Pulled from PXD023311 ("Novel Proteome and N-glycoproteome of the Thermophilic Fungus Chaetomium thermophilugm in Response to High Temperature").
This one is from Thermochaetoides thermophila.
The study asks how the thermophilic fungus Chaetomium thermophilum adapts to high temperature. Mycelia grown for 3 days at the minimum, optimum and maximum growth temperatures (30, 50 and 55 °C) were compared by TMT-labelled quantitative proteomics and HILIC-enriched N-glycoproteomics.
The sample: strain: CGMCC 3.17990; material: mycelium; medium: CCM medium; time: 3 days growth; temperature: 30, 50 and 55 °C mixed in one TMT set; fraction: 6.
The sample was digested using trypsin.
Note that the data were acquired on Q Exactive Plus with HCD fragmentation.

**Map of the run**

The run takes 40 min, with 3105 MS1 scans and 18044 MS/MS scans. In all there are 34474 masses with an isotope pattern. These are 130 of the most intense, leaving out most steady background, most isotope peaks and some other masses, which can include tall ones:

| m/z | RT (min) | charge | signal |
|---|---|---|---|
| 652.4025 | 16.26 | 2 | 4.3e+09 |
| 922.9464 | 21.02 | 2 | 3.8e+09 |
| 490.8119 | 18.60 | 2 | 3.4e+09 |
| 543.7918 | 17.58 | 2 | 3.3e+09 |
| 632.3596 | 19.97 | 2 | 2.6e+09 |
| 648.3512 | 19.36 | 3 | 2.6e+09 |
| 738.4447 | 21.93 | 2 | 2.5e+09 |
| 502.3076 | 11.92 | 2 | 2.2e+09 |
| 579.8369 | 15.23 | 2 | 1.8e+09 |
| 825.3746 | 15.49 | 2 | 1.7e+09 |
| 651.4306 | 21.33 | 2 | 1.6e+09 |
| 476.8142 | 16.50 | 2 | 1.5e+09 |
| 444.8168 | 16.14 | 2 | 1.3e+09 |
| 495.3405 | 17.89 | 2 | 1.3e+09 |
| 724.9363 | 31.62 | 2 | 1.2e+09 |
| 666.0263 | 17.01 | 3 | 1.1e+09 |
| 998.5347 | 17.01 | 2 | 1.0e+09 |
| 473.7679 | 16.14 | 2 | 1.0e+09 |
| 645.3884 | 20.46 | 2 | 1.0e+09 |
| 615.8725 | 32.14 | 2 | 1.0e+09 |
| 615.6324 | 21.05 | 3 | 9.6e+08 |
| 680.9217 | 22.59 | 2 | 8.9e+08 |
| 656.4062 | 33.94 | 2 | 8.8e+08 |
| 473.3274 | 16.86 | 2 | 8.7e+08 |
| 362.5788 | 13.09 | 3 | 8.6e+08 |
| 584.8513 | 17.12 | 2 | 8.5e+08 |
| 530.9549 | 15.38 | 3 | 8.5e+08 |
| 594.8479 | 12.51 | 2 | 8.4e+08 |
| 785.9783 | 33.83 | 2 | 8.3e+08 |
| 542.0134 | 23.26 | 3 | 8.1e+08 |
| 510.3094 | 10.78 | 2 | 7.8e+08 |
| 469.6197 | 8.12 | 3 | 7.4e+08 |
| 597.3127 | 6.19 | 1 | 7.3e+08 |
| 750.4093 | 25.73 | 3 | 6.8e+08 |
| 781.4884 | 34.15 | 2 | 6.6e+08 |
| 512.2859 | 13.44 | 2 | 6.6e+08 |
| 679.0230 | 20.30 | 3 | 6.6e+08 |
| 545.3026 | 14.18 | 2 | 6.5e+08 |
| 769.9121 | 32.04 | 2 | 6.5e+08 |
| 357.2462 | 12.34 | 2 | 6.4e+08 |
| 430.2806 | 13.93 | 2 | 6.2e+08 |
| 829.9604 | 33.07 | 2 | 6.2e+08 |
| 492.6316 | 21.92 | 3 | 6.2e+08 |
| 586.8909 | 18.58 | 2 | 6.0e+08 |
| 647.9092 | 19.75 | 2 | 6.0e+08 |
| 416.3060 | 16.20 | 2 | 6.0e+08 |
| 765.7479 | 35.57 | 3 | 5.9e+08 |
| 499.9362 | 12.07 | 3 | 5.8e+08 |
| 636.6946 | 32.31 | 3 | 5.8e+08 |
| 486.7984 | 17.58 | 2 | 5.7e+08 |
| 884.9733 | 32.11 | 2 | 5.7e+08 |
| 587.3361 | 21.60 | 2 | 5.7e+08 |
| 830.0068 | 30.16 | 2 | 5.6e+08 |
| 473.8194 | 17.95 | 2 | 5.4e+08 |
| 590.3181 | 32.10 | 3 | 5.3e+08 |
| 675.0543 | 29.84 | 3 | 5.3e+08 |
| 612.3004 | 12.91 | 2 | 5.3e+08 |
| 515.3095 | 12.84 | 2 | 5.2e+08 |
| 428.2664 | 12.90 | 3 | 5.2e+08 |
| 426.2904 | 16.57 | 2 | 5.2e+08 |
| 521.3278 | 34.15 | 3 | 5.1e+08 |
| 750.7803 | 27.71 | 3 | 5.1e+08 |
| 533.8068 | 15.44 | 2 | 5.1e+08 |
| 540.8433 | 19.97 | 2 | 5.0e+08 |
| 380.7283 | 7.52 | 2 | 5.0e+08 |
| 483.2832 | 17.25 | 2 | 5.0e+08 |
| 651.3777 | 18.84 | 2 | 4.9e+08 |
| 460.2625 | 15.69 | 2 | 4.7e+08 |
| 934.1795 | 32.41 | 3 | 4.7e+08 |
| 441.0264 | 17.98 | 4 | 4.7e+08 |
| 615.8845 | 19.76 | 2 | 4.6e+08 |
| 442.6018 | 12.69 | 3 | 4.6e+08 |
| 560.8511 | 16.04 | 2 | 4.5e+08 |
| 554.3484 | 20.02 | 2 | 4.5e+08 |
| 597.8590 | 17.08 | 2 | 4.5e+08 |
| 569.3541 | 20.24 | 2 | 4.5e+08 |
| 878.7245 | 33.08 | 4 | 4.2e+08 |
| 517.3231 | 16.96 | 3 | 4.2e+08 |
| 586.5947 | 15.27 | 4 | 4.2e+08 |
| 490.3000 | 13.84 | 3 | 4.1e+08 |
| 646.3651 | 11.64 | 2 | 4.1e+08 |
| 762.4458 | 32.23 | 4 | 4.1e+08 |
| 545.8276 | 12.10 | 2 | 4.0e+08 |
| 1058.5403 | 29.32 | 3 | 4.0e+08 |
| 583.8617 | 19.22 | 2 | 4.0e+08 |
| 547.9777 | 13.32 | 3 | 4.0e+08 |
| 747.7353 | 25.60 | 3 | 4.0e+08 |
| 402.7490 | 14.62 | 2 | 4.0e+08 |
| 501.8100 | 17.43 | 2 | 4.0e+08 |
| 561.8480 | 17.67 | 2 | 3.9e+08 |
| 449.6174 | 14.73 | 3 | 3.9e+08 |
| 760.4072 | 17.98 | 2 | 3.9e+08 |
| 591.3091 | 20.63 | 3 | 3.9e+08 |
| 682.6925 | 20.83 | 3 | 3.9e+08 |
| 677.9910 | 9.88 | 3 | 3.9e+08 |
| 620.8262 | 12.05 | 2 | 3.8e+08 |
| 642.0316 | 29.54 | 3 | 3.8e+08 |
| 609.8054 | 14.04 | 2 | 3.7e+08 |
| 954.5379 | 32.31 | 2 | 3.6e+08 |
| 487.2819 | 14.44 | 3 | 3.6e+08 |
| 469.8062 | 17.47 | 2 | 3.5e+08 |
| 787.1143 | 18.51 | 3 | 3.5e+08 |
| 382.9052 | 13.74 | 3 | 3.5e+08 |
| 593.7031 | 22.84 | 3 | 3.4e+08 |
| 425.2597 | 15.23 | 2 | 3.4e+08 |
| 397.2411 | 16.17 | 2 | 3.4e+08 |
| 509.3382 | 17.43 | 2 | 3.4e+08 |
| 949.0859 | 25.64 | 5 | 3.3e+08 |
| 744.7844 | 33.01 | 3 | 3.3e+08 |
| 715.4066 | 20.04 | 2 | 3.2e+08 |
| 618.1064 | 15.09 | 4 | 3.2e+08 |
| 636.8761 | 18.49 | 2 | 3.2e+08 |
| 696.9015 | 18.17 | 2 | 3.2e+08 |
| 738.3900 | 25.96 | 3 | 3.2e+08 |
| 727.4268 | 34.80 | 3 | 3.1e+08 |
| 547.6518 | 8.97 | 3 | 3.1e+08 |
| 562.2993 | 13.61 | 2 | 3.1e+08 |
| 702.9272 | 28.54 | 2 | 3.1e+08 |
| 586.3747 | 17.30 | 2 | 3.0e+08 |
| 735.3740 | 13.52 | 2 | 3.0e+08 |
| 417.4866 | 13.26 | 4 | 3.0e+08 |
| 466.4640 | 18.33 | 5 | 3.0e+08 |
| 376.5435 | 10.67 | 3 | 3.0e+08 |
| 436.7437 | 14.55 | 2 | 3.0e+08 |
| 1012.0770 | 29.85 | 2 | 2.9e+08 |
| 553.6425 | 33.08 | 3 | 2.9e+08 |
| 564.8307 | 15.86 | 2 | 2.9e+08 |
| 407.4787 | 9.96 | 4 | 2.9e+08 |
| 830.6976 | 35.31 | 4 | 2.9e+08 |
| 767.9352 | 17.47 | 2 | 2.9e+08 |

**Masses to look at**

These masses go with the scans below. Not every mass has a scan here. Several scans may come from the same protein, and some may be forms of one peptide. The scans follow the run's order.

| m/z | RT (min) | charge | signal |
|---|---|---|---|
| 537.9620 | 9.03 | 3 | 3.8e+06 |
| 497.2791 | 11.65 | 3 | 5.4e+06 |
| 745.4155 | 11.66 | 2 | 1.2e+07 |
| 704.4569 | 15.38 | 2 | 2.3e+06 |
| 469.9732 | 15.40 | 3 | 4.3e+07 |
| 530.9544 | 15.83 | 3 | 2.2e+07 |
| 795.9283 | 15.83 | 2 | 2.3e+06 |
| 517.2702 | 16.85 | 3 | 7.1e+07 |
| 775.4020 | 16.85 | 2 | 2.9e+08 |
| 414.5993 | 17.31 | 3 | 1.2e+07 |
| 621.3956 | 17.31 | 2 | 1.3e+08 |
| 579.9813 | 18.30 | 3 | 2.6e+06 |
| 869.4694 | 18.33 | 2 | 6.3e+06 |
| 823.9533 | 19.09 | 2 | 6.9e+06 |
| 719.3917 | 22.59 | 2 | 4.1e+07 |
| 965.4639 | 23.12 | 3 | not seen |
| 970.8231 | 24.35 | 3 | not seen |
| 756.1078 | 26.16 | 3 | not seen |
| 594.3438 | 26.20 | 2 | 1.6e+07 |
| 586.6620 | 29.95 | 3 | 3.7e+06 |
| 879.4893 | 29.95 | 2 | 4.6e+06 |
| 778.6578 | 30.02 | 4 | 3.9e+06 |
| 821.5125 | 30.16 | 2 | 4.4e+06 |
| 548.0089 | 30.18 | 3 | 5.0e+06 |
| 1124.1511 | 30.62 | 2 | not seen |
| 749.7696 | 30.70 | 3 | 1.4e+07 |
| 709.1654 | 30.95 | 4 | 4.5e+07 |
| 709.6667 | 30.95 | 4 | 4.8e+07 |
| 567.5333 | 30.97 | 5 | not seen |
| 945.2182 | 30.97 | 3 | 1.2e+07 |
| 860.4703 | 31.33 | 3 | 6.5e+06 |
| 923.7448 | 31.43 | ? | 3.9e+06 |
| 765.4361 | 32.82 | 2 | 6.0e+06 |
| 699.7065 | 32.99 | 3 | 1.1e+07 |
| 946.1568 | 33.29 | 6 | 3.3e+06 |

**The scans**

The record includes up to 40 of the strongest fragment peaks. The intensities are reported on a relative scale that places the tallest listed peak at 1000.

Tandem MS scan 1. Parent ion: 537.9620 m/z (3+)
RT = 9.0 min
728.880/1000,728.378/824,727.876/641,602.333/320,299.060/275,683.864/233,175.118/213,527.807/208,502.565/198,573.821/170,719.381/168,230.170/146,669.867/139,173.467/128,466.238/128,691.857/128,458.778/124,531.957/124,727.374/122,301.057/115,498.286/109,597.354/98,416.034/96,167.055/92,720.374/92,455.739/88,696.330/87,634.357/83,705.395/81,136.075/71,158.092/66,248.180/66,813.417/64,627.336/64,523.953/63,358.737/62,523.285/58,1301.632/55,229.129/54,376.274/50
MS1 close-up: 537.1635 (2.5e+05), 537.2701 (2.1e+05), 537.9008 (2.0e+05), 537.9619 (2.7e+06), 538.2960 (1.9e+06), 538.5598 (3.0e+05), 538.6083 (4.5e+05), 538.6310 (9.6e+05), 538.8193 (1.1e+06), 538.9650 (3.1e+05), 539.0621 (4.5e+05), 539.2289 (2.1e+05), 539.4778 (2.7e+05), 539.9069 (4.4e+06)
Explained peaks:
y1 +R: 175.118
y4 +GYA: 466.238
y6 +TE: 696.330
y9^2 +K(+229.16)AE: 627.336
b2^2 +(+229.16)-EK(+229.16): 358.737
b4^2 +AE: 458.778
b6^2 +TE: 573.821
b7^2 +G: 602.333
b8^2 +Y: 683.864
b9^2 +A: 719.381
y1-NH3: 158.092
y2-NH3: 229.129
parent-H2O^3: 531.957
imm(Y): 136.075
intact tag: 230.170
Interpretation: (+229.16)-EK(+229.16)AETEGYAR
Chance of being right: 0.99
Protein: PWI domain-containing protein (CTHT_0035420, G0S6S4, Chaetomium thermophilum)

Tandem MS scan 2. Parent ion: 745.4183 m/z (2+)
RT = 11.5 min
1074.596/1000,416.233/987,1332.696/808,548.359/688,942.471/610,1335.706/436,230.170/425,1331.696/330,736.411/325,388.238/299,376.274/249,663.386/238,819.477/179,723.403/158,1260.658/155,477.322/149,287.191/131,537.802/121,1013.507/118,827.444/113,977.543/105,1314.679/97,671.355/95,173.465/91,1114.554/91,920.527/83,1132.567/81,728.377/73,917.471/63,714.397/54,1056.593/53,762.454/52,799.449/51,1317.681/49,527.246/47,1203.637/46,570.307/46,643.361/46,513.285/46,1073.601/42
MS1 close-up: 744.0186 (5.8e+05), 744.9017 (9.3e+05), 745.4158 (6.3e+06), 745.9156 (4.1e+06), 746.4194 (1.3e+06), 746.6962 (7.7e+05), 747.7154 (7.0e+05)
Explained peaks:
y1 +K(+229.16): 376.274
y2 +T: 477.322
y3 +A: 548.359
y4 +D: 663.386
y5 +V: 762.454
y6 +G: 819.477
y7 +T: 920.527
y8 +G: 977.543
y9 +P: 1074.596
y9^2: 537.802
y10 +E: 1203.637
b1 +(+229.16)-G: 287.191
b2 +E: 416.233
b3 +P: 513.285
b4 +G: 570.307
b5 +T: 671.355
b6 +G: 728.377
b7 +V: 827.444
b8 +D: 942.471
b9 +A: 1013.507
b10 +T: 1114.554
y9-H2O: 1056.593
a2: 388.238
a5: 643.361
a7: 799.449
parent-H2O^2: 736.411
internal PGTGVD: 527.246
intact tag: 230.170
Interpretation: (+229.16)-GEPGTGVDATK(+229.16)
Chance of being right: 0.99
Protein: Putative cytoplasm protein (CTHT_0061410, G0SFB0, Chaetomium thermophilum)

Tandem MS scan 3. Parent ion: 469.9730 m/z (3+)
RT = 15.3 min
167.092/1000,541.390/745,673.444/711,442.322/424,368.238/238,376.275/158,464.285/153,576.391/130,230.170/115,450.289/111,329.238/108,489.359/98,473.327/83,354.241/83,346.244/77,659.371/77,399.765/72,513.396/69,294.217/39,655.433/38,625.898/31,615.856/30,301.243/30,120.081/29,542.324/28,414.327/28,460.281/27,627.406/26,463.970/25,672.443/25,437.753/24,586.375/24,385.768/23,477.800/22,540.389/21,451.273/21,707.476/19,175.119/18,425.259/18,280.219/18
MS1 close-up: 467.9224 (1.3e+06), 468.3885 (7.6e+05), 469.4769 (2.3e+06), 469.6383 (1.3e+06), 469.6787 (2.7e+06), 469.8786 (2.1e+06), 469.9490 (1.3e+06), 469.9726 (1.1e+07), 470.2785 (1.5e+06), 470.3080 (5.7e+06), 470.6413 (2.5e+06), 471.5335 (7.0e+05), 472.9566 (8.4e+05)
Explained peaks:
y1 +K(+229.16): 376.275
y2 +I: 489.359
y3 +S: 576.391
y4 +P: 673.444
b1 +(+229.16)-V: 329.238
b2 +I: 442.322
b3 +V: 541.390
b4^2 +H(+57.02): 368.238
b6^2 +PS: 460.281
y4-H2O: 655.433
y5-H2O^2: 425.259
b6-H2O^2: 451.273
a1: 301.243
a2: 414.327
a3: 513.396
parent-H2O^3: 463.970
intact tag: 230.170
Interpretation: (+229.16)-VIVH(+57.02)PSIK(+229.16)
Chance of being right: 0.90
Protein: Putative mitochondrial peroxiredoxin prx1 protein (CTHT_0047710, G0SAT5, Chaetomium thermophilum)

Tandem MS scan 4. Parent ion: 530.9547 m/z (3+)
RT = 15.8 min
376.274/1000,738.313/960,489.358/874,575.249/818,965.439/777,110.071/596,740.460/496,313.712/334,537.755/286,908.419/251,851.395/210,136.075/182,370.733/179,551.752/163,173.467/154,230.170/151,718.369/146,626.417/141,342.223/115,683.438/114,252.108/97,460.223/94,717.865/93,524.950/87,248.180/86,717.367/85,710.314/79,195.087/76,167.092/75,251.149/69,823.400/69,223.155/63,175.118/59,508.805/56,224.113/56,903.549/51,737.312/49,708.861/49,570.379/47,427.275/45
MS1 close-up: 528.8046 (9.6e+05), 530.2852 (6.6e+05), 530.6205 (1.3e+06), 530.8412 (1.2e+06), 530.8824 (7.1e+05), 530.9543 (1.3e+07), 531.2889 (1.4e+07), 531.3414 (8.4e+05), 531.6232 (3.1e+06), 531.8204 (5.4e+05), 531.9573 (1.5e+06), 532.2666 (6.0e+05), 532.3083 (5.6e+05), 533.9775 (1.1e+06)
Explained peaks:
y1 +K(+229.16): 376.274
y2 +I: 489.358
y3 +H: 626.417
y3^2: 313.712
y4 +G: 683.438
y4^2: 342.223
y5 +G: 740.460
y5^2: 370.733
y6^2 +I: 427.275
y7^2 +Y: 508.805
b2 +(+229.16)-DD: 460.223
b3 +D: 575.249
b4 +Y: 738.313
b5 +I: 851.395
b6 +G: 908.419
b7 +G: 965.439
b8^2 +H: 551.752
a4: 710.314
a5: 823.400
parent-H2O^3: 524.950
internal GH-CO: 167.092
internal GH: 195.087
internal HI-CO: 223.155
internal HI: 251.149
internal GGH: 252.108
imm(H): 110.071
imm(Y): 136.075
intact tag: 230.170
Interpretation: (+229.16)-DDDYIGGHIK(+229.16)
Chance of being right: 0.99
Protein: Phosphoprotein phosphatase-like protein (CTHT_0035490, G0S6T1, Chaetomium thermophilum)

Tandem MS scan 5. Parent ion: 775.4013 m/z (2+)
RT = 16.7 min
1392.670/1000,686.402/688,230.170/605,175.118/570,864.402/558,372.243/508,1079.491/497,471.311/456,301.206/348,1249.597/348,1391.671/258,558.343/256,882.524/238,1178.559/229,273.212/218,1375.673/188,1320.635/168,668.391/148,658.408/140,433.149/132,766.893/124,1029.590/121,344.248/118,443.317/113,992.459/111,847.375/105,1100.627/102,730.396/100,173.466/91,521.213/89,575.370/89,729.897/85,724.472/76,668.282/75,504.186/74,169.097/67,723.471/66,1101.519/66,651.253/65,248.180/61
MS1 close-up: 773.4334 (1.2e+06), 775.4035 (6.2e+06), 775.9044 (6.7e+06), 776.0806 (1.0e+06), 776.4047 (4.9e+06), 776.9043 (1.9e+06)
Explained peaks:
y1 +R: 175.118
y4 +AC(+57.02)D: 521.213
y5 +F: 668.282
y7 +PV: 864.402
y8 +Q: 992.459
y9 +S: 1079.491
y10 +V: 1178.559
y11 +A: 1249.597
b1 +(+229.16)-A: 301.206
b2 +A: 372.243
b3 +V: 471.311
b4 +S: 558.343
b5 +Q: 686.402
b7 +PV: 882.524
b8 +F: 1029.590
b9 +A: 1100.627
b11 +C(+57.02)D: 1375.673
y3-NH3: 433.149
y4-NH3: 504.186
y5-NH3: 651.253
y7-NH3: 847.375
b5-H2O: 668.391
a1: 273.212
a2: 344.248
a3: 443.317
a5: 658.408
parent-NH3^2: 766.893
intact tag: 230.170
Interpretation: (+229.16)-AAVSQPVFAC(+57.02)DR
Chance of being right: 0.99
Protein: Cellulase (CTHT_0045500, G0S9D9, Chaetomium thermophilum)

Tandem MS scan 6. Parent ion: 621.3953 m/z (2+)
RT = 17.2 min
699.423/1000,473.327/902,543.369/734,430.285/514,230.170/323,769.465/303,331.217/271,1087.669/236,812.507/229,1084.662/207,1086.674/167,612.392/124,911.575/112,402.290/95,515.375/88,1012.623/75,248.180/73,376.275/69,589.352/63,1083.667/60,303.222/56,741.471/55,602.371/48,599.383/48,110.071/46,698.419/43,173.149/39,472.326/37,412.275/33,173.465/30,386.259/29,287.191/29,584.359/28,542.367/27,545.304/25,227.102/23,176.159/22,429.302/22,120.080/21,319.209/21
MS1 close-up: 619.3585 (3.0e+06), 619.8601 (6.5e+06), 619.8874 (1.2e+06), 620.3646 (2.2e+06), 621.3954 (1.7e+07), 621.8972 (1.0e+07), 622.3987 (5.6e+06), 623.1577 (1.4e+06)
Explained peaks:
y1 +K(+229.16): 376.275
y2 +P: 473.327
y3 +E: 602.371
y4 +P: 699.423
y5 +L: 812.507
y6 +V: 911.575
b1 +(+229.16)-T: 331.217
b2 +V: 430.285
b3 +L: 543.369
b5 +PE: 769.465
y3-H2O: 584.359
b2-H2O: 412.275
a1: 303.222
a2: 402.290
a3: 515.375
a5: 741.471
parent-H2O^2: 612.392
internal PE: 227.102
intact tag: 230.170
Interpretation: (+229.16)-TVLPEPK(+229.16)
Chance of being right: 0.99
Protein: NADH-cytochrome b5 reductase (CTHT_0060350, G0SF05, Chaetomium thermophilum)

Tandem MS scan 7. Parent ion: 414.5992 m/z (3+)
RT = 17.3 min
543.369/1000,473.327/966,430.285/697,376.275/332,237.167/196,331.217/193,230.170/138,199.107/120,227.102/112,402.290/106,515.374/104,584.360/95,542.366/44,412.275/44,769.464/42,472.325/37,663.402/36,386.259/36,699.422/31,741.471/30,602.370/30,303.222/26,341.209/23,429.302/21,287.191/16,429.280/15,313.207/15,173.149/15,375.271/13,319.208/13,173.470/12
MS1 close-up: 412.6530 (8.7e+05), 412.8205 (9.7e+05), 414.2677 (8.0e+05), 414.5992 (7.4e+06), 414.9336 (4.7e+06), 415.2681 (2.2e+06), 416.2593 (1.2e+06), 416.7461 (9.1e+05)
Same neutral mass as scan 6, in a different charge state and at about the same time. Recurring here: that scan's b1, b2, b3, b5, y1, y2, y3 and y4.
Explained peaks:
y1 +K(+229.16): 376.275
y2 +P: 473.327
y2^2: 237.167
y3 +E: 602.370
y4 +P: 699.422
b1 +(+229.16)-T: 331.217
b2 +V: 430.285
b3 +L: 543.369
b5 +PE: 769.464
y3-H2O: 584.360
y4-H2O^2: 341.209
b2-H2O: 412.275
a1: 303.222
a2: 402.290
a3: 515.374
a5: 741.471
internal PE-CO: 199.107
internal PE: 227.102
intact tag: 230.170
Interpretation: (+229.16)-TVLPEPK(+229.16)
Chance of being right: 0.99
Protein: NADH-cytochrome b5 reductase (CTHT_0060350, G0SF05, Chaetomium thermophilum)

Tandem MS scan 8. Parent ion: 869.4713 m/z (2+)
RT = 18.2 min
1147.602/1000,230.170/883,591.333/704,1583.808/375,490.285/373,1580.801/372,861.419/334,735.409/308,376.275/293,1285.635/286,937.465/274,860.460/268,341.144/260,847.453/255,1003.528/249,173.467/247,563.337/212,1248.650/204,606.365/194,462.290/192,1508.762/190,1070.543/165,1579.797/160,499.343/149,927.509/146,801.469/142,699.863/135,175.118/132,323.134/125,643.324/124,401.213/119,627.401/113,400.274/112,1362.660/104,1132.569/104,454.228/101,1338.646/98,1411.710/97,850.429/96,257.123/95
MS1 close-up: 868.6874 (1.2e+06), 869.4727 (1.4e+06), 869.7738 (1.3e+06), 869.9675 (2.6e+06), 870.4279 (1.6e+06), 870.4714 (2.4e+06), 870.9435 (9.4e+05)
Explained peaks:
y1 +K(+229.16): 376.275
y3 +TE: 606.365
y4 +E: 735.409
y5 +D: 850.429
y6 +S: 937.465
y8 +PI: 1147.602
y9 +T: 1248.650
y10 +Y: 1411.710
b2 +(+229.16)-PY: 490.285
b3 +T: 591.333
b5 +PI: 801.469
b7 +SD: 1003.528
b8 +E: 1132.569
b10 +TE: 1362.660
a2: 462.290
a3: 563.337
parent-H2O^2: 860.460
intact tag: 230.170
Interpretation: (+229.16)-PYTPISDETEK(+229.16)
Chance of being right: 0.99
Protein: NADH-cytochrome b5 reductase (CTHT_0060350, G0SF05, Chaetomium thermophilum)

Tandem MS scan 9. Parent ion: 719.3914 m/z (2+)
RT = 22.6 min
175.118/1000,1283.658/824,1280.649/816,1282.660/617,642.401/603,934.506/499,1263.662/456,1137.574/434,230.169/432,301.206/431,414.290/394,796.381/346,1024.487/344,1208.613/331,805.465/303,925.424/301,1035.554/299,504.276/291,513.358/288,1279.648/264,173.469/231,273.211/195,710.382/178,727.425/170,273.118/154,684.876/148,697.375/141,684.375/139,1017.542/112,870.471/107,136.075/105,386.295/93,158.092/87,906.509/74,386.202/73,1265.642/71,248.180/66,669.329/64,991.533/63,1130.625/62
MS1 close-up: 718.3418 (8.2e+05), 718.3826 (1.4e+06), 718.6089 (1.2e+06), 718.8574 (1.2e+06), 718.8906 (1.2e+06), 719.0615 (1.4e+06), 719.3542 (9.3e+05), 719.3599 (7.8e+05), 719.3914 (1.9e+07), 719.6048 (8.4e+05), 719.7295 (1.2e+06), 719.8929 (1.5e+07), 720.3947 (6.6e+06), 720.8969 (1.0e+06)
Explained peaks:
y1 +R: 175.118
y4 +TLD: 504.276
y6 +YE: 796.381
y7 +E: 925.424
y8 +V: 1024.487
y9 +L: 1137.574
b1 +(+229.16)-A: 301.206
b2 +L: 414.290
b3 +V: 513.358
b4 +E: 642.401
b5 +Y: 805.465
b6 +E: 934.506
b7 +T: 1035.554
b9 +LD: 1263.662
y1-NH3: 158.092
y2-NH3: 273.118
y3-NH3: 386.202
b7-H2O: 1017.542
b8-H2O: 1130.625
a1: 273.211
a2: 386.295
a6: 906.509
parent-H2O^2: 710.382
imm(Y): 136.075
intact tag: 230.169
Interpretation: (+229.16)-ALVEYETLDR
Chance of being right: 0.99
Protein: AAA+ ATPase domain-containing protein (CTHT_0001590, G0RZ38, Chaetomium thermophilum)

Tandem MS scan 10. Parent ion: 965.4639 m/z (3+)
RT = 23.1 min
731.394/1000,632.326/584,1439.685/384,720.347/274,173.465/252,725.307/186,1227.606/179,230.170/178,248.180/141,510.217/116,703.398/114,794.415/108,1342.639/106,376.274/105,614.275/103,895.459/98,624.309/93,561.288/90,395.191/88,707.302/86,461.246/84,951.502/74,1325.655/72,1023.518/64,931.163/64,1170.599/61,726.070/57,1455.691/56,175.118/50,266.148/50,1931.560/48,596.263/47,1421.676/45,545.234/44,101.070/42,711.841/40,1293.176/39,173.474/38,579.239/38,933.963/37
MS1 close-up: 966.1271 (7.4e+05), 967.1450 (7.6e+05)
Explained peaks:
y1 +R: 175.118
y4 +GTQ: 461.246
y5 +Y: 624.309
y7 +GL: 794.415
y8 +T: 895.459
y9 +Q: 1023.518
y10 +F: 1170.599
y11 +G: 1227.606
y12 +N(+0.98): 1342.639
y13 +P: 1439.685
y13^2: 720.347
b3 +(+229.16)-AME: 561.288
b4 +A: 632.326
b5 +V: 731.394
b12: 1455.691
y13-H2O: 1421.676
y13-NH3^2: 711.841
a5: 703.398
internal PPA: 266.148
internal PPAE: 395.191
internal PPAED: 510.217
internal PN(+0.98)GFQ: 545.234
imm(Q): 101.070
intact tag: 230.170
Interpretation: (+229.16)-AMEAVPPAEDSQPN(+0.98)GFQTGLYGTQR
Chance of being right: 0.99
Protein: DUF833 domain-containing protein (CTHT_0044750, G0S968, Chaetomium thermophilum)

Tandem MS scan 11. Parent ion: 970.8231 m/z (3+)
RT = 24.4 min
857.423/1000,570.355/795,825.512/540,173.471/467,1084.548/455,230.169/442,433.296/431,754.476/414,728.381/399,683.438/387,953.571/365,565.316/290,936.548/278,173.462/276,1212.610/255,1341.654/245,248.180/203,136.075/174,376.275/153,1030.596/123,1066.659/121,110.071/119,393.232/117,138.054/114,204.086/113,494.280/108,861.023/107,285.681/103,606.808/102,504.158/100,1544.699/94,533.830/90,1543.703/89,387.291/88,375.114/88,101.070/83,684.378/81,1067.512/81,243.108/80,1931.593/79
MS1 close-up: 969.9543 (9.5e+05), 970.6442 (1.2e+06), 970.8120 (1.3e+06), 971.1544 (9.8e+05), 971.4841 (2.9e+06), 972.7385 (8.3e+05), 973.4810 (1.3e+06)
Explained peaks:
y1 +K(+229.16): 376.275
y2 +H(+57.02): 570.355
y2^2: 285.681
y3 +L: 683.438
y4 +A: 754.476
y5 +A: 825.512
y6 +Q: 953.571
y7 +I: 1066.659
y7^2: 533.830
y10^2 +GDE: 684.378
b1 +(+229.16)-Y: 393.232
b2 +T: 494.280
b3 +A: 565.316
b4 +Y: 728.381
b5 +E: 857.423
b7 +LN: 1084.548
b8 +Q: 1212.610
b9 +E: 1341.654
b11 +SD: 1543.703
y6-NH3: 936.548
b7-NH3: 1067.512
internal NQ: 243.108
internal SDGD: 375.114
imm(Q): 101.070
imm(H): 110.071
imm(Y): 136.075
intact tag: 230.169
b11 isotope: 1544.699
Interpretation: (+229.16)-YTAYELNQESDGDEIQAALH(+57.02)K(+229.16)
Chance of being right: 0.90
Protein: Glutaredoxin domain-containing protein (CTHT_0068860, G0SH63, Chaetomium thermophilum)

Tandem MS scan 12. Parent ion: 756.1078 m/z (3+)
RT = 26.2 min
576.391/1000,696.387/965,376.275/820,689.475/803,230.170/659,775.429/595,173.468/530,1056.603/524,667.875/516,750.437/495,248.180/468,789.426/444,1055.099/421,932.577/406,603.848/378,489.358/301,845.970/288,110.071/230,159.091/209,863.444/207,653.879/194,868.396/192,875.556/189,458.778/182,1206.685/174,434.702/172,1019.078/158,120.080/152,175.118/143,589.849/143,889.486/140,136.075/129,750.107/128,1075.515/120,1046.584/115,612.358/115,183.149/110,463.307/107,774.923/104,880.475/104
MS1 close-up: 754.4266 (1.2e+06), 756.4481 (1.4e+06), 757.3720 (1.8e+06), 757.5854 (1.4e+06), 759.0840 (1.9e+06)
Explained peaks:
y1 +K(+229.16): 376.275
y2 +L: 489.358
y3 +S: 576.391
y4 +L: 689.475
y5 +W: 875.556
y6 +G: 932.577
b7: 1206.685
b7^2: 603.848
b8^2 +Q: 667.875
b9^2 +G: 696.387
b10^2 +W: 789.426
b11^2 +L: 845.970
b12^2 +S: 889.486
b12-H2O^2: 880.475
parent-H2O^3: 750.107
parent-NH3^3: 750.437
imm(F): 120.080
imm(W): 159.091
intact tag: 230.170
Interpretation: (+229.16)-K(+229.16)AFTGGE(+57.02)QGWLSLK(+229.16)
Chance of being right: 0.70
Other contenders: anything else, 0.30
Protein: NADH-cytochrome b5 reductase (CTHT_0060350, G0SF05, Chaetomium thermophilum), if the peptide is right

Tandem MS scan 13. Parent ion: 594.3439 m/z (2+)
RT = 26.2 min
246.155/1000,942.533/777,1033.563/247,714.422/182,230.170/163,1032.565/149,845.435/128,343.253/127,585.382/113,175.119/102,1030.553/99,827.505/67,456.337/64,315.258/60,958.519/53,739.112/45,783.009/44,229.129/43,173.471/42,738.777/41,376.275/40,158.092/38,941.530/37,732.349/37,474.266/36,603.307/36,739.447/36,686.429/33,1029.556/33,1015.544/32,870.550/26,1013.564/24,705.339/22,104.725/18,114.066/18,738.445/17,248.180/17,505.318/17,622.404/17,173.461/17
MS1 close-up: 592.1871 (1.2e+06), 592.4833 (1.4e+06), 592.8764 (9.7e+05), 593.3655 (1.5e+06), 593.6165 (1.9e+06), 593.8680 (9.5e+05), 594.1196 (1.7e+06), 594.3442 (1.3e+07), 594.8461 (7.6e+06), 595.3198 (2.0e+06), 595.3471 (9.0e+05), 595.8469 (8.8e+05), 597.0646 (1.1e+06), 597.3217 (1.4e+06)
Explained peaks:
y1 +R: 175.119
y2 +A: 246.155
y4 +LN(+0.98): 474.266
y5 +E: 603.307
y6 +E: 732.349
y7 +L: 845.435
b1 +(+229.16)-I: 343.253
b2 +L: 456.337
b3 +E: 585.382
b4 +E: 714.422
b5 +L: 827.505
b6 +N(+0.98): 942.533
b7 +A: 1013.564
y1-NH3: 158.092
y2-NH3: 229.129
a1: 315.258
a4: 686.429
intact tag: 230.170
Interpretation: (+229.16)-ILEELN(+0.98)AR
Chance of being right: 0.99
Protein: Glutaredoxin domain-containing protein (CTHT_0068860, G0SH63, Chaetomium thermophilum)

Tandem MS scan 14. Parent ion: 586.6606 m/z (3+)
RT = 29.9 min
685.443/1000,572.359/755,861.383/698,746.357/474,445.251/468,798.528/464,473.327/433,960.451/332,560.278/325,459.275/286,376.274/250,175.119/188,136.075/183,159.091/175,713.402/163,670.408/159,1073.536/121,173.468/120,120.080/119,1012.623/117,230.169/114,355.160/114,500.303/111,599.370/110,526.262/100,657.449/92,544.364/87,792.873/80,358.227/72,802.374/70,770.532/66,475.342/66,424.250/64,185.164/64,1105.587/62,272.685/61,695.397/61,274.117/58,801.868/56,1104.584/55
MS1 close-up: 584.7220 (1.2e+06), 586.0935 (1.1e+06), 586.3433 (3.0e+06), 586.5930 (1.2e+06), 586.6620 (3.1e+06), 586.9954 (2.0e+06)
Explained peaks:
y1 +R: 175.119
y4 +GNV: 445.251
y5 +D: 560.278
y6 +W: 746.357
y7 +D: 861.383
y8 +V: 960.451
y9 +L: 1073.536
b1 +(+229.16)-Q: 358.227
b2 +T: 459.275
b3 +I: 572.359
b4 +I: 685.443
b5 +L: 798.528
b7 +VD: 1012.623
a3: 544.364
a4: 657.449
a5: 770.532
imm(W): 159.091
intact tag: 230.169
Interpretation: (+229.16)-QTIILVDWDGNVR
Chance of being right: 0.99
Protein: DUF833 domain-containing protein (CTHT_0044750, G0S968, Chaetomium thermophilum)

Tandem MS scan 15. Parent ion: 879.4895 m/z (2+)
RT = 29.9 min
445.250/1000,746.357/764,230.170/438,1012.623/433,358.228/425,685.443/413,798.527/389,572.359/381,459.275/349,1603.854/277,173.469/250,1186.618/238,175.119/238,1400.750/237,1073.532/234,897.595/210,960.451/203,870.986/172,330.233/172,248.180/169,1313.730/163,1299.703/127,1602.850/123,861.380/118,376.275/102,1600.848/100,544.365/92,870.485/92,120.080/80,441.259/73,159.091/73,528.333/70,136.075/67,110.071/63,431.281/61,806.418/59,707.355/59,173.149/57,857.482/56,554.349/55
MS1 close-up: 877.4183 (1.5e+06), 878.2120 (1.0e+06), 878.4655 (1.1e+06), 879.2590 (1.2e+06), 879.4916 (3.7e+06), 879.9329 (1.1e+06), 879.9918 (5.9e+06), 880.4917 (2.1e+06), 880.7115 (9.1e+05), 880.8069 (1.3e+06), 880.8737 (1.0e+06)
Same neutral mass as scan 14, in a different charge state and at about the same time. Recurring here: that scan's b5, b7, y1, y4, y6, y7, y8 and y9.
Explained peaks:
y1 +R: 175.119
y4 +GNV: 445.250
y6 +WD: 746.357
y7 +D: 861.380
y8 +V: 960.451
y9 +L: 1073.532
y10 +I: 1186.618
y11 +I: 1299.703
y12 +T: 1400.750
b1 +(+229.16)-Q: 358.228
b2 +T: 459.275
b3 +I: 572.359
b4 +I: 685.443
b5 +L: 798.527
b6 +V: 897.595
b7 +D: 1012.623
b9 +WD: 1313.730
b3-H2O: 554.349
a1: 330.233
a2: 431.281
a3: 544.365
parent-H2O^2: 870.485
imm(W): 159.091
intact tag: 230.170
parent-H2O^2 isotope: 870.986
Interpretation: (+229.16)-QTIILVDWDGNVR
Chance of being right: 0.99
Protein: DUF833 domain-containing protein (CTHT_0044750, G0S968, Chaetomium thermophilum)

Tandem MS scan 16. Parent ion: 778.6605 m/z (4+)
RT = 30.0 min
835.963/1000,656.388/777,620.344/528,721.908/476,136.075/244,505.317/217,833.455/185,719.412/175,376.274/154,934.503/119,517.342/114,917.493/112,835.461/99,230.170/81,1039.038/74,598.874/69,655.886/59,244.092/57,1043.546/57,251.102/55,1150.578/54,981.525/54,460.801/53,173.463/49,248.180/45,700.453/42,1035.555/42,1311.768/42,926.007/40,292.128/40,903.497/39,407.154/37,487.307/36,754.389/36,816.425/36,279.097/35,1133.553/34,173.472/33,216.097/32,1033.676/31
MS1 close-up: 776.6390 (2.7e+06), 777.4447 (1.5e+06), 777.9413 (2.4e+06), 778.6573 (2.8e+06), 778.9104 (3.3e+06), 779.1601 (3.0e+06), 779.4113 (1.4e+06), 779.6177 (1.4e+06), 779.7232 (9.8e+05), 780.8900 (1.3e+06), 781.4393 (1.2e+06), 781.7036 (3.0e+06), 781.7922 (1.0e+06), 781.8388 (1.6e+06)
Explained peaks:
y1 +K(+229.16): 376.274
y2 +E: 505.317
y3 +D: 620.344
y4 +V: 719.412
y5 +N: 833.455
y6 +T: 934.503
y7 +T: 1035.555
y8 +D: 1150.578
b4^2: 460.801
b5 +L: 1033.676
b5^2: 517.342
b6^2 +Y: 598.874
b7 +D: 1311.768
b7^2: 656.388
b8^2 +M: 721.908
b10^2 +ID: 835.963
b11^2 +Y: 917.493
b12^2 +Q: 981.525
b13^2 +D: 1039.038
y2-H2O: 487.307
y5-NH3: 816.425
y8-NH3: 1133.553
internal TN: 216.097
internal QD: 244.092
internal YD-CO: 251.102
internal YD: 279.097
internal YQ: 292.128
internal DYQ: 407.154
imm(Y): 136.075
intact tag: 230.170
Interpretation: (+229.16)-K(+229.16)VAYLYDMIDYQDTTNVDEK(+229.16)
Chance of being right: 0.99
Protein: Putative mitochondrial peroxiredoxin prx1 protein (CTHT_0047710, G0SAT5, Chaetomium thermophilum)

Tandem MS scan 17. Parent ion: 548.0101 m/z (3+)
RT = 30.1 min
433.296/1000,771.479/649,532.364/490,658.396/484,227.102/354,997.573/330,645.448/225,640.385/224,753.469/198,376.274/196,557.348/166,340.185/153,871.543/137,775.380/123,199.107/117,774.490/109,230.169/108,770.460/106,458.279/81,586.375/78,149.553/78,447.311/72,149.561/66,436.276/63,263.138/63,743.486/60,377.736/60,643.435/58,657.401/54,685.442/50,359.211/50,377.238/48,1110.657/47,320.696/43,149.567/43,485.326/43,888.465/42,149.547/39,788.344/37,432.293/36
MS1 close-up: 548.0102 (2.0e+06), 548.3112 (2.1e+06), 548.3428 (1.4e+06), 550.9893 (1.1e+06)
Explained peaks:
y1 +K(+229.16): 376.274
y2 +G: 433.296
y3 +V: 532.364
y4 +L: 645.448
y5 +E: 774.490
y6 +P: 871.543
y6^2: 436.276
b1 +(+229.16)-E: 359.211
b2 +V: 458.279
b3 +V: 557.348
b4 +T: 658.396
b5 +L: 771.479
b7 +PE: 997.573
b8 +L: 1110.657
b4-H2O: 640.385
b5-H2O: 753.469
a5: 743.486
internal PE-CO: 199.107
internal PE: 227.102
internal LPE: 340.185
intact tag: 230.169
Interpretation: (+229.16)-EVVTLPELVGK(+229.16)
Chance of being right: 0.99
Protein: Dihydroxyacetone kinase-like protein (CTHT_0061350, G0SFA4, Chaetomium thermophilum)

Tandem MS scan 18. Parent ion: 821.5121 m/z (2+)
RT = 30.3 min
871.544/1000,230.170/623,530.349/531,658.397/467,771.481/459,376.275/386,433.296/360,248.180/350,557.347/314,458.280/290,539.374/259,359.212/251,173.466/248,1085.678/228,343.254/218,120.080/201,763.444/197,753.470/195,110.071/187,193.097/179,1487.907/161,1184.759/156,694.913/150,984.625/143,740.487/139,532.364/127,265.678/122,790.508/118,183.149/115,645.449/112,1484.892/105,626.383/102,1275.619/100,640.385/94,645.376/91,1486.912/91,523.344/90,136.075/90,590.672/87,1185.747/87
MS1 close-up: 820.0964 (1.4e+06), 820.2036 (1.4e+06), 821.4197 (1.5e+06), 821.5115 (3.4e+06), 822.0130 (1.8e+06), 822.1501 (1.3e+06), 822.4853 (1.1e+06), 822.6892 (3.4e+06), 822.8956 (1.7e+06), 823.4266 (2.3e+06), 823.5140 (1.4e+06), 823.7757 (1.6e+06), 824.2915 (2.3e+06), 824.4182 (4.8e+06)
Same neutral mass as scan 17, in a different charge state and at about the same time. Shared peaks include scan 17's b3, b4, b5, y1, y2, y3, y4 and y6.
Explained peaks:
y1 +K(+229.16): 376.275
y2 +G: 433.296
y3 +V: 532.364
y4 +L: 645.449
y6 +PE: 871.544
y7 +L: 984.625
y8 +T: 1085.678
b1 +(+229.16)-E: 359.212
b2 +V: 458.280
b3 +V: 557.347
b4 +T: 658.397
b5 +L: 771.481
b4-H2O: 640.385
b5-H2O: 753.470
intact tag: 230.170
Interpretation: (+229.16)-EVVTLPELVGK(+229.16)
Chance of being right: 0.99
Protein: Dihydroxyacetone kinase-like protein (CTHT_0061350, G0SFA4, Chaetomium thermophilum)

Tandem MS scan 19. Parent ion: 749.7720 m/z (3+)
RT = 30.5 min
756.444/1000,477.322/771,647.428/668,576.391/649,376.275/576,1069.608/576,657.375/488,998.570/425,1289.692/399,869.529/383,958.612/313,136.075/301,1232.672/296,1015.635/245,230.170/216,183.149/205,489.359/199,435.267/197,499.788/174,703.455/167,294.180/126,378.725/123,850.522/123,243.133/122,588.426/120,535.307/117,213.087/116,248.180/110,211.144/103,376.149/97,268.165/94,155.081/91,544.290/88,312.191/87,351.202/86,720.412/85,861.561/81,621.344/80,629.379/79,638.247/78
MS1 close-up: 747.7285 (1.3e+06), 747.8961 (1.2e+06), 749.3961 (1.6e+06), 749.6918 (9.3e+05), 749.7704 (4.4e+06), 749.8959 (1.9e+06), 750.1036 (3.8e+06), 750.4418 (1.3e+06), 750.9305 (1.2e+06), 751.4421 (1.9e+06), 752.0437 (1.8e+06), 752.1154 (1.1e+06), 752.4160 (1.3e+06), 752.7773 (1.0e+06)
Explained peaks:
y1 +K(+229.16): 376.275
y2 +T: 477.322
y3 +V: 576.391
y4 +A: 647.428
y6 +LT: 861.561
y7 +P: 958.612
y8 +G: 1015.635
b3 +(+229.16)-EQG: 544.290
b4 +I: 657.375
b5 +V: 756.444
b6 +I: 869.529
b7 +E: 998.570
b8 +A: 1069.608
b9 +Y: 1232.672
b10 +G: 1289.692
a4: 629.379
internal GP: 155.081
internal PL-CO: 183.149
internal PL: 211.144
internal IE: 243.133
internal GPL: 268.165
internal PLT-H2O: 294.180
internal PLT: 312.191
imm(Y): 136.075
intact tag: 230.170
Interpretation: (+229.16)-EQGIVIEAYGPLTAVTK(+229.16)
Chance of being right: 0.99
Protein: Alpha-keto ester reductase-like protein (CTHT_0006030, G0RYA8, Chaetomium thermophilum)

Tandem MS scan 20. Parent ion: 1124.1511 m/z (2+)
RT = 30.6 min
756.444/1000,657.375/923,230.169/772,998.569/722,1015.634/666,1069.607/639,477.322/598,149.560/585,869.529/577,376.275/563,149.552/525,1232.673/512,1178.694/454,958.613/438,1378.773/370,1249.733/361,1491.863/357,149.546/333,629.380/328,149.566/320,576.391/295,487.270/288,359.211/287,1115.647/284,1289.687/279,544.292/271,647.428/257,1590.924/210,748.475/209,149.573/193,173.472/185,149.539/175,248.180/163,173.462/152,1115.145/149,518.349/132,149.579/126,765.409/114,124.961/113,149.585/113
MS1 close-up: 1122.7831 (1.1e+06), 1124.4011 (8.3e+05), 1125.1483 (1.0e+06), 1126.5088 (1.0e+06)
The same neutral mass as scan 19, in a different charge state and at about the same time. Recurring here: scan 19's b9, b10, y1, y2, y3, y4, y7 and y8.
Explained peaks:
y1 +K(+229.16): 376.275
y2 +T: 477.322
y3 +V: 576.391
y4 +A: 647.428
y5 +T: 748.475
y7 +PL: 958.613
y8 +G: 1015.634
y9 +Y: 1178.694
y10 +A: 1249.733
y11 +E: 1378.773
y12 +I: 1491.863
y13 +V: 1590.924
b1 +(+229.16)-E: 359.211
b2 +Q: 487.270
b3 +G: 544.292
b4 +I: 657.375
b5 +V: 756.444
b6 +I: 869.529
b7 +E: 998.569
b8 +A: 1069.607
b9 +Y: 1232.673
b10 +G: 1289.687
a4: 629.380
parent-H2O^2: 1115.145
parent-NH3^2: 1115.647
intact tag: 230.169
Interpretation: (+229.16)-EQGIVIEAYGPLTAVTK(+229.16)
Chance of being right: 0.99
Protein: Alpha-keto ester reductase-like protein (CTHT_0006030, G0RYA8, Chaetomium thermophilum)

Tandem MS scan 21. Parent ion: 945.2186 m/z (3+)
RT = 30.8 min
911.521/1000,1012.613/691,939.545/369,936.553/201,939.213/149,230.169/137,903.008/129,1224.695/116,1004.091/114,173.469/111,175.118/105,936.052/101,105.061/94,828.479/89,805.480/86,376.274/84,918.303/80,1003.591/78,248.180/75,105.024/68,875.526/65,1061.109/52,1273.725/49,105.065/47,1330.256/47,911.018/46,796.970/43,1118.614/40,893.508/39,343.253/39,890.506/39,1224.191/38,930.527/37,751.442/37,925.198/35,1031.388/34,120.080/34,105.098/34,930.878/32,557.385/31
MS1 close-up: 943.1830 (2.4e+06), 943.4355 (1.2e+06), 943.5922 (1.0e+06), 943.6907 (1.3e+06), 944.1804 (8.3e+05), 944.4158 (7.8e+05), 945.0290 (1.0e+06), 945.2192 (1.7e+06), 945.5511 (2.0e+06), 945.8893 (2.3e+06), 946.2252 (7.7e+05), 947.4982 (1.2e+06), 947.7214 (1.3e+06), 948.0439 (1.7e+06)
Explained peaks:
y1 +R: 175.118
y9: 1012.613
y11 +PD: 1224.695
y17^2: 890.506
y19^2 +IL: 1003.591
y20^2 +D: 1061.109
y21^2 +D: 1118.614
b5: 828.479
b13^2: 805.480
b15^2 +PD: 911.521
b21^2: 1224.191
b22^2 +V: 1273.725
b23^2 +I: 1330.256
b13-NH3^2: 796.970
b15-NH3^2: 903.008
parent-H2O^3: 939.213
parent-NH3^3: 939.545
intact tag: 230.169
y19^2 isotope: 1004.091
Interpretation: (+229.16)-VLRDDILALGASRPDPTVISQVIR
Chance of being right: 0.90
Protein: Uncharacterized protein (CTHT_0000280, G0RXT1, Chaetomium thermophilum)

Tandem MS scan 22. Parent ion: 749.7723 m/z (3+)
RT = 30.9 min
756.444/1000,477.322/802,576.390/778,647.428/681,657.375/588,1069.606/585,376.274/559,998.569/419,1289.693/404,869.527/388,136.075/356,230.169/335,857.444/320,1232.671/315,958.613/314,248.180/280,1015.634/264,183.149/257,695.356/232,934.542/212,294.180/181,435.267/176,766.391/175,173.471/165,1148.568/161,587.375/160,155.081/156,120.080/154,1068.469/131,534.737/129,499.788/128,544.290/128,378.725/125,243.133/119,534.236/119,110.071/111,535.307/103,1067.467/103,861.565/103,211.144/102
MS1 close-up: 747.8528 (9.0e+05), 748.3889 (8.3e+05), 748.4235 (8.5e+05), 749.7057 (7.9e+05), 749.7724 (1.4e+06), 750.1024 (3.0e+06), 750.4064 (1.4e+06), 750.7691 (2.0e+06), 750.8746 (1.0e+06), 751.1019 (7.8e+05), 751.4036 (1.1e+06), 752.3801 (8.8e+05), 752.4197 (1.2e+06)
The same precursor as scan 19 and at about the same time. Shared peaks include that scan's b10, y1, y2, y3, y4, y6, y7 and y8.
Explained peaks:
y1 +K(+229.16): 376.274
y2 +T: 477.322
y3 +V: 576.390
y4 +A: 647.428
y6 +LT: 861.565
y7 +P: 958.613
y8 +G: 1015.634
b3 +(+229.16)-EQG: 544.290
b4 +I: 657.375
b5 +V: 756.444
b6 +I: 869.527
b7 +E: 998.569
b8 +A: 1069.606
b9 +Y: 1232.671
b10 +G: 1289.693
internal GP: 155.081
internal PL-CO: 183.149
internal PL: 211.144
internal IE: 243.133
imm(Y): 136.075
intact tag: 230.169
Interpretation: (+229.16)-EQGIVIEAYGPLTAVTK(+229.16)
Chance of being right: 0.99
Protein: Alpha-keto ester reductase-like protein (CTHT_0006030, G0RYA8, Chaetomium thermophilum)

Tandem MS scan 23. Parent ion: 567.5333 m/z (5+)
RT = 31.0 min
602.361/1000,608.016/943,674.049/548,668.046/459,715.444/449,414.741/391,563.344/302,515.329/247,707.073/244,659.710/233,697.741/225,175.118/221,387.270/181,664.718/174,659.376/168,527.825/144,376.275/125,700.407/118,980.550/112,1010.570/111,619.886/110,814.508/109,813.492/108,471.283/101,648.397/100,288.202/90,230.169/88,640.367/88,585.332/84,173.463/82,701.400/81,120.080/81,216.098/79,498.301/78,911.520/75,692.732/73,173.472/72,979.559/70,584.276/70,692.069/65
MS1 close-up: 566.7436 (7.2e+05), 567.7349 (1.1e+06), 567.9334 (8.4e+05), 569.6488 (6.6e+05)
Explained peaks:
y1 +R: 175.118
y2 +I: 288.202
y3 +V: 387.270
y4 +Q: 515.329
y5 +S: 602.361
y6 +I: 715.444
y7 +V: 814.508
b5^2: 414.741
b6^2 +I: 471.283
b7^2 +L: 527.825
b8^2 +A: 563.344
b9^2 +L: 619.886
b10^2 +G: 648.397
b15^2: 911.520
b15^3: 608.016
b16^3 +P: 640.367
b17^2 +T: 1010.570
b17^3: 674.049
b18^3 +V: 707.073
y4-NH3: 498.301
y5-NH3: 585.332
internal SQ: 216.098
intact tag: 230.169
Interpretation: (+229.16)-VLRDDILALGASRPDPTVISQVIR
Chance of being right: 0.99
Protein: Uncharacterized protein (CTHT_0000280, G0RXT1, Chaetomium thermophilum)

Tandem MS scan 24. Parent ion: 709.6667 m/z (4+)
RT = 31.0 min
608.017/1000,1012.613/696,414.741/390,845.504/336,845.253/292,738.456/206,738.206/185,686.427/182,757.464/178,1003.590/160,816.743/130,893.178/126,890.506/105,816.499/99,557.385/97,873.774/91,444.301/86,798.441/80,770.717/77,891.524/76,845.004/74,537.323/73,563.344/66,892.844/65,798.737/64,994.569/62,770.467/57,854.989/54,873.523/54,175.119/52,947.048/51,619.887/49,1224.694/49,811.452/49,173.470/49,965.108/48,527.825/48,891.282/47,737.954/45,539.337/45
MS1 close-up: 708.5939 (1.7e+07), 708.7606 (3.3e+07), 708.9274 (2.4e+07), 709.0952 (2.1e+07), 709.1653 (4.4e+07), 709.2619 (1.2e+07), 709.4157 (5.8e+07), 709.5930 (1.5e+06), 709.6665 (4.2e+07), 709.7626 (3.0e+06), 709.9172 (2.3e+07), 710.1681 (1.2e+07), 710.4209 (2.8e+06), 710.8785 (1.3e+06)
Explained peaks:
y1 +R: 175.119
y9: 1012.613
y11 +PD: 1224.694
y15^2: 798.441
y16^2 +L: 854.989
y17^2 +A: 890.506
y18^2 +L: 947.048
y19^2 +I: 1003.590
b5^2: 414.741
b7^2 +IL: 527.825
b8^2 +A: 563.344
b9^2 +L: 619.887
b13^3: 537.323
b15^3 +PD: 608.017
b5-NH3: 811.452
b14-H2O^2: 845.004
b14-H2O^2 isotope: 845.504
Interpretation: (+229.16)-VLRDDILALGASRPDPTVISQVIR as its M+2 isotope
Chance of being right: 0.90
Protein: Uncharacterized protein (CTHT_0000280, G0RXT1, Chaetomium thermophilum)

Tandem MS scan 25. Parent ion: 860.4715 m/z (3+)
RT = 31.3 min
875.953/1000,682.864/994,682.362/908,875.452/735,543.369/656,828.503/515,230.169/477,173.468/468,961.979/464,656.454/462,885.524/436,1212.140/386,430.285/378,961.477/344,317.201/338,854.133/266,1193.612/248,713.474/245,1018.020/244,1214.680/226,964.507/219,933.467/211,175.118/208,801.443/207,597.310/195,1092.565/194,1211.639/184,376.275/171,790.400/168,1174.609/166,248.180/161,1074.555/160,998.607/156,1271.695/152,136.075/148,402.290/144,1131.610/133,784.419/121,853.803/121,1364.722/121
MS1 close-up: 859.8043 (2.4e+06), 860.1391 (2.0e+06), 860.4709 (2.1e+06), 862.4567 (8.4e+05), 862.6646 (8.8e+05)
Explained peaks:
y1 +R: 175.118
y17^2: 875.452
b5: 713.474
b6 +N(+0.98): 828.503
b7 +G: 885.524
parent-H2O^3: 853.803
parent-NH3^3: 854.133
imm(Y): 136.075
intact tag: 230.169
y17^2 isotope: 875.953
Interpretation: (+229.16)-VVLATN(+0.98)GYTAAISGPPQSLFQGR as its M+2 isotope
Chance of being right: 0.45
Other contenders: anything else, 0.55
Protein: FAD dependent oxidoreductase domain-containing protein (CTHT_0044540, G0S948, Chaetomium thermophilum), if the peptide is right

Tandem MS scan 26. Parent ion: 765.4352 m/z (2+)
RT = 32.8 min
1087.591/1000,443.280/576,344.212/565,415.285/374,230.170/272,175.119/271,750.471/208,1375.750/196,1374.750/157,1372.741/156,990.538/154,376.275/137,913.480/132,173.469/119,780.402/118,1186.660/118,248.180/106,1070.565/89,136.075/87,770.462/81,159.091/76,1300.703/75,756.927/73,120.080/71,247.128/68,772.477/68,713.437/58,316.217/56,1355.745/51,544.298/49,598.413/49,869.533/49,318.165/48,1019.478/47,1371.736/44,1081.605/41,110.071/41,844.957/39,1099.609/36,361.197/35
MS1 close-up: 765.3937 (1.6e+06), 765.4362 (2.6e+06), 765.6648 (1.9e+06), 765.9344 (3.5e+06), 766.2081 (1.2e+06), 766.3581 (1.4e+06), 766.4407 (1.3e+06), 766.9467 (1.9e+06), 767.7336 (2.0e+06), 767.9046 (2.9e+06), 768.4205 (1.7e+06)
Explained peaks:
y1 +R: 175.119
y6: 780.402
y8 +PL: 990.538
y9 +P: 1087.591
y9^2: 544.298
y10 +V: 1186.660
b1 +(+229.16)-N: 344.212
b2 +V: 443.280
b5 +PPL: 750.471
b10: 1355.745
y9-NH3: 1070.565
a1: 316.217
a2: 415.285
parent-NH3^2: 756.927
imm(F): 120.080
intact tag: 230.170
Interpretation: (+229.16)-NVPPLPFFVDR
Chance of being right: 0.99
Protein: Large ribosomal subunit protein mL49 (CTHT_0020060, G0S384, Chaetomium thermophilum)

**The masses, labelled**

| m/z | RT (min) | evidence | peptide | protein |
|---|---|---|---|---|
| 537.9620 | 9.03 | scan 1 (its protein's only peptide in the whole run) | (+229.16)-EK(+229.16)AETEGYAR | PWI domain-containing protein (G0S6S4) (rests on one peptide) |
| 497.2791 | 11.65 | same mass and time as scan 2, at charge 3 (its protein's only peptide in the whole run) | (+229.16)-GEPGTGVDATK(+229.16) | Putative cytoplasm protein (G0SFB0) (rests on one peptide) |
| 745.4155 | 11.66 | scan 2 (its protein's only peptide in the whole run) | (+229.16)-GEPGTGVDATK(+229.16) | Putative cytoplasm protein (G0SFB0) (rests on one peptide) |
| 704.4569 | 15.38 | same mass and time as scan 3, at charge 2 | (+229.16)-VIVH(+57.02)PSIK(+229.16) | Putative mitochondrial peroxiredoxin prx1 protein (G0SAT5) |
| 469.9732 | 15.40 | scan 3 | (+229.16)-VIVH(+57.02)PSIK(+229.16) | Putative mitochondrial peroxiredoxin prx1 protein (G0SAT5) |
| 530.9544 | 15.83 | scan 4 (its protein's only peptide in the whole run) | (+229.16)-DDDYIGGHIK(+229.16) | Phosphoprotein phosphatase-like protein (G0S6T1) (rests on one peptide) |
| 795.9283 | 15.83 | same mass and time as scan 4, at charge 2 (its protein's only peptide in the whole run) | (+229.16)-DDDYIGGHIK(+229.16) | Phosphoprotein phosphatase-like protein (G0S6T1) (rests on one peptide) |
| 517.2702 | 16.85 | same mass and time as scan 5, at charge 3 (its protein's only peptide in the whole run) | (+229.16)-AAVSQPVFAC(+57.02)DR | Cellulase (G0S9D9) (rests on one peptide) |
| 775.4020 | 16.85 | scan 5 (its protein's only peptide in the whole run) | (+229.16)-AAVSQPVFAC(+57.02)DR | Cellulase (G0S9D9) (rests on one peptide) |
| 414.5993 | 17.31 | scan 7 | (+229.16)-TVLPEPK(+229.16) | NADH-cytochrome b5 reductase (G0SF05) |
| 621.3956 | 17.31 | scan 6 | (+229.16)-TVLPEPK(+229.16) | NADH-cytochrome b5 reductase (G0SF05) |
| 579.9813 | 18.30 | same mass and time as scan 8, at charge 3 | (+229.16)-PYTPISDETEK(+229.16) | NADH-cytochrome b5 reductase (G0SF05) |
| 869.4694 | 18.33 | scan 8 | (+229.16)-PYTPISDETEK(+229.16) | NADH-cytochrome b5 reductase (G0SF05) |
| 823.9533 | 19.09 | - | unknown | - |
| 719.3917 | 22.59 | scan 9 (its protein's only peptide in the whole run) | (+229.16)-ALVEYETLDR | AAA+ ATPase domain-containing protein (G0RZ38) (rests on one peptide) |
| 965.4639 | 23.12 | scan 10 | (+229.16)-AMEAVPPAEDSQPN(+0.98)GFQTGLYGTQR | DUF833 domain-containing protein (G0S968) |
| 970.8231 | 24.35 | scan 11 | (+229.16)-YTAYELNQESDGDEIQAALH(+57.02)K(+229.16) | Glutaredoxin domain-containing protein (G0SH63) |
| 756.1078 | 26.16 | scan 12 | (+229.16)-K(+229.16)AFTGGE(+57.02)QGWLSLK(+229.16) (uncertain) | NADH-cytochrome b5 reductase (G0SF05), if the peptide is right |
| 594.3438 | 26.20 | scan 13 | (+229.16)-ILEELN(+0.98)AR | Glutaredoxin domain-containing protein (G0SH63) |
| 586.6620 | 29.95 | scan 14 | (+229.16)-QTIILVDWDGNVR | DUF833 domain-containing protein (G0S968) |
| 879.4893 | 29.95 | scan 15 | (+229.16)-QTIILVDWDGNVR | DUF833 domain-containing protein (G0S968) |
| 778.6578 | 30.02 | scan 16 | (+229.16)-K(+229.16)VAYLYDMIDYQDTTNVDEK(+229.16) | Putative mitochondrial peroxiredoxin prx1 protein (G0SAT5) |
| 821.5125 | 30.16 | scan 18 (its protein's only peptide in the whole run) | (+229.16)-EVVTLPELVGK(+229.16) | Dihydroxyacetone kinase-like protein (G0SFA4) (rests on one peptide) |
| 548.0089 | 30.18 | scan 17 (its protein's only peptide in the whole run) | (+229.16)-EVVTLPELVGK(+229.16) | Dihydroxyacetone kinase-like protein (G0SFA4) (rests on one peptide) |
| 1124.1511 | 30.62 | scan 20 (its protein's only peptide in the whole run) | (+229.16)-EQGIVIEAYGPLTAVTK(+229.16) | Alpha-keto ester reductase-like protein (G0RYA8) (rests on one peptide) |
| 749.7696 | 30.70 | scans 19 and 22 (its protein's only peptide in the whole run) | (+229.16)-EQGIVIEAYGPLTAVTK(+229.16) | Alpha-keto ester reductase-like protein (G0RYA8) (rests on one peptide) |
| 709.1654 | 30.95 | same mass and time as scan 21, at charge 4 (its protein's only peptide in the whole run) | (+229.16)-VLRDDILALGASRPDPTVISQVIR | Uncharacterized protein (G0RXT1) (rests on one peptide) |
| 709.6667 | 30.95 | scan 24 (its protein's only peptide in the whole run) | (+229.16)-VLRDDILALGASRPDPTVISQVIR as its M+2 isotope | Uncharacterized protein (G0RXT1) (rests on one peptide) |
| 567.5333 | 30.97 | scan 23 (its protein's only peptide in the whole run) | (+229.16)-VLRDDILALGASRPDPTVISQVIR | Uncharacterized protein (G0RXT1) (rests on one peptide) |
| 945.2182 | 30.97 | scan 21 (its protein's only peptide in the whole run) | (+229.16)-VLRDDILALGASRPDPTVISQVIR | Uncharacterized protein (G0RXT1) (rests on one peptide) |
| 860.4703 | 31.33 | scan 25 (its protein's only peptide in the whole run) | (+229.16)-VVLATN(+0.98)GYTAAISGPPQSLFQGR as its M+2 isotope (only a guess) | FAD dependent oxidoreductase domain-containing protein (G0S948), if the peptide is right (rests on one peptide) |
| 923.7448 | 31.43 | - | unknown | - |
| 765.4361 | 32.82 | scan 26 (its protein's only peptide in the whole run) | (+229.16)-NVPPLPFFVDR | Large ribosomal subunit protein mL49 (G0S384) (rests on one peptide) |
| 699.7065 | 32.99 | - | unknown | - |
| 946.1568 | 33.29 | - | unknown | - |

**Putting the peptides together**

- Scans 3 and 16: 2 peptides of Putative mitochondrial peroxiredoxin prx1 protein (CTHT_0047710, G0SAT5, Chaetomium thermophilum). These scans cover residues 110-129 and 191-198 of its 225 residues.
- Scans 6, 7 and 8: 2 peptides of NADH-cytochrome b5 reductase (CTHT_0060350, G0SF05, Chaetomium thermophilum). These scans cover residues 153-163 and 295-301 of its 349 residues. Scan 12 may belong here too.
- Scans 10, 14 and 15: 2 peptides of DUF833 domain-containing protein (CTHT_0044750, G0S968, Chaetomium thermophilum). These scans cover residues 294-331 of its 369 residues.
- Scans 11 and 13: 2 peptides of Glutaredoxin domain-containing protein (CTHT_0068860, G0SH63, Chaetomium thermophilum). These scans cover residues 34-62 of its 108 residues.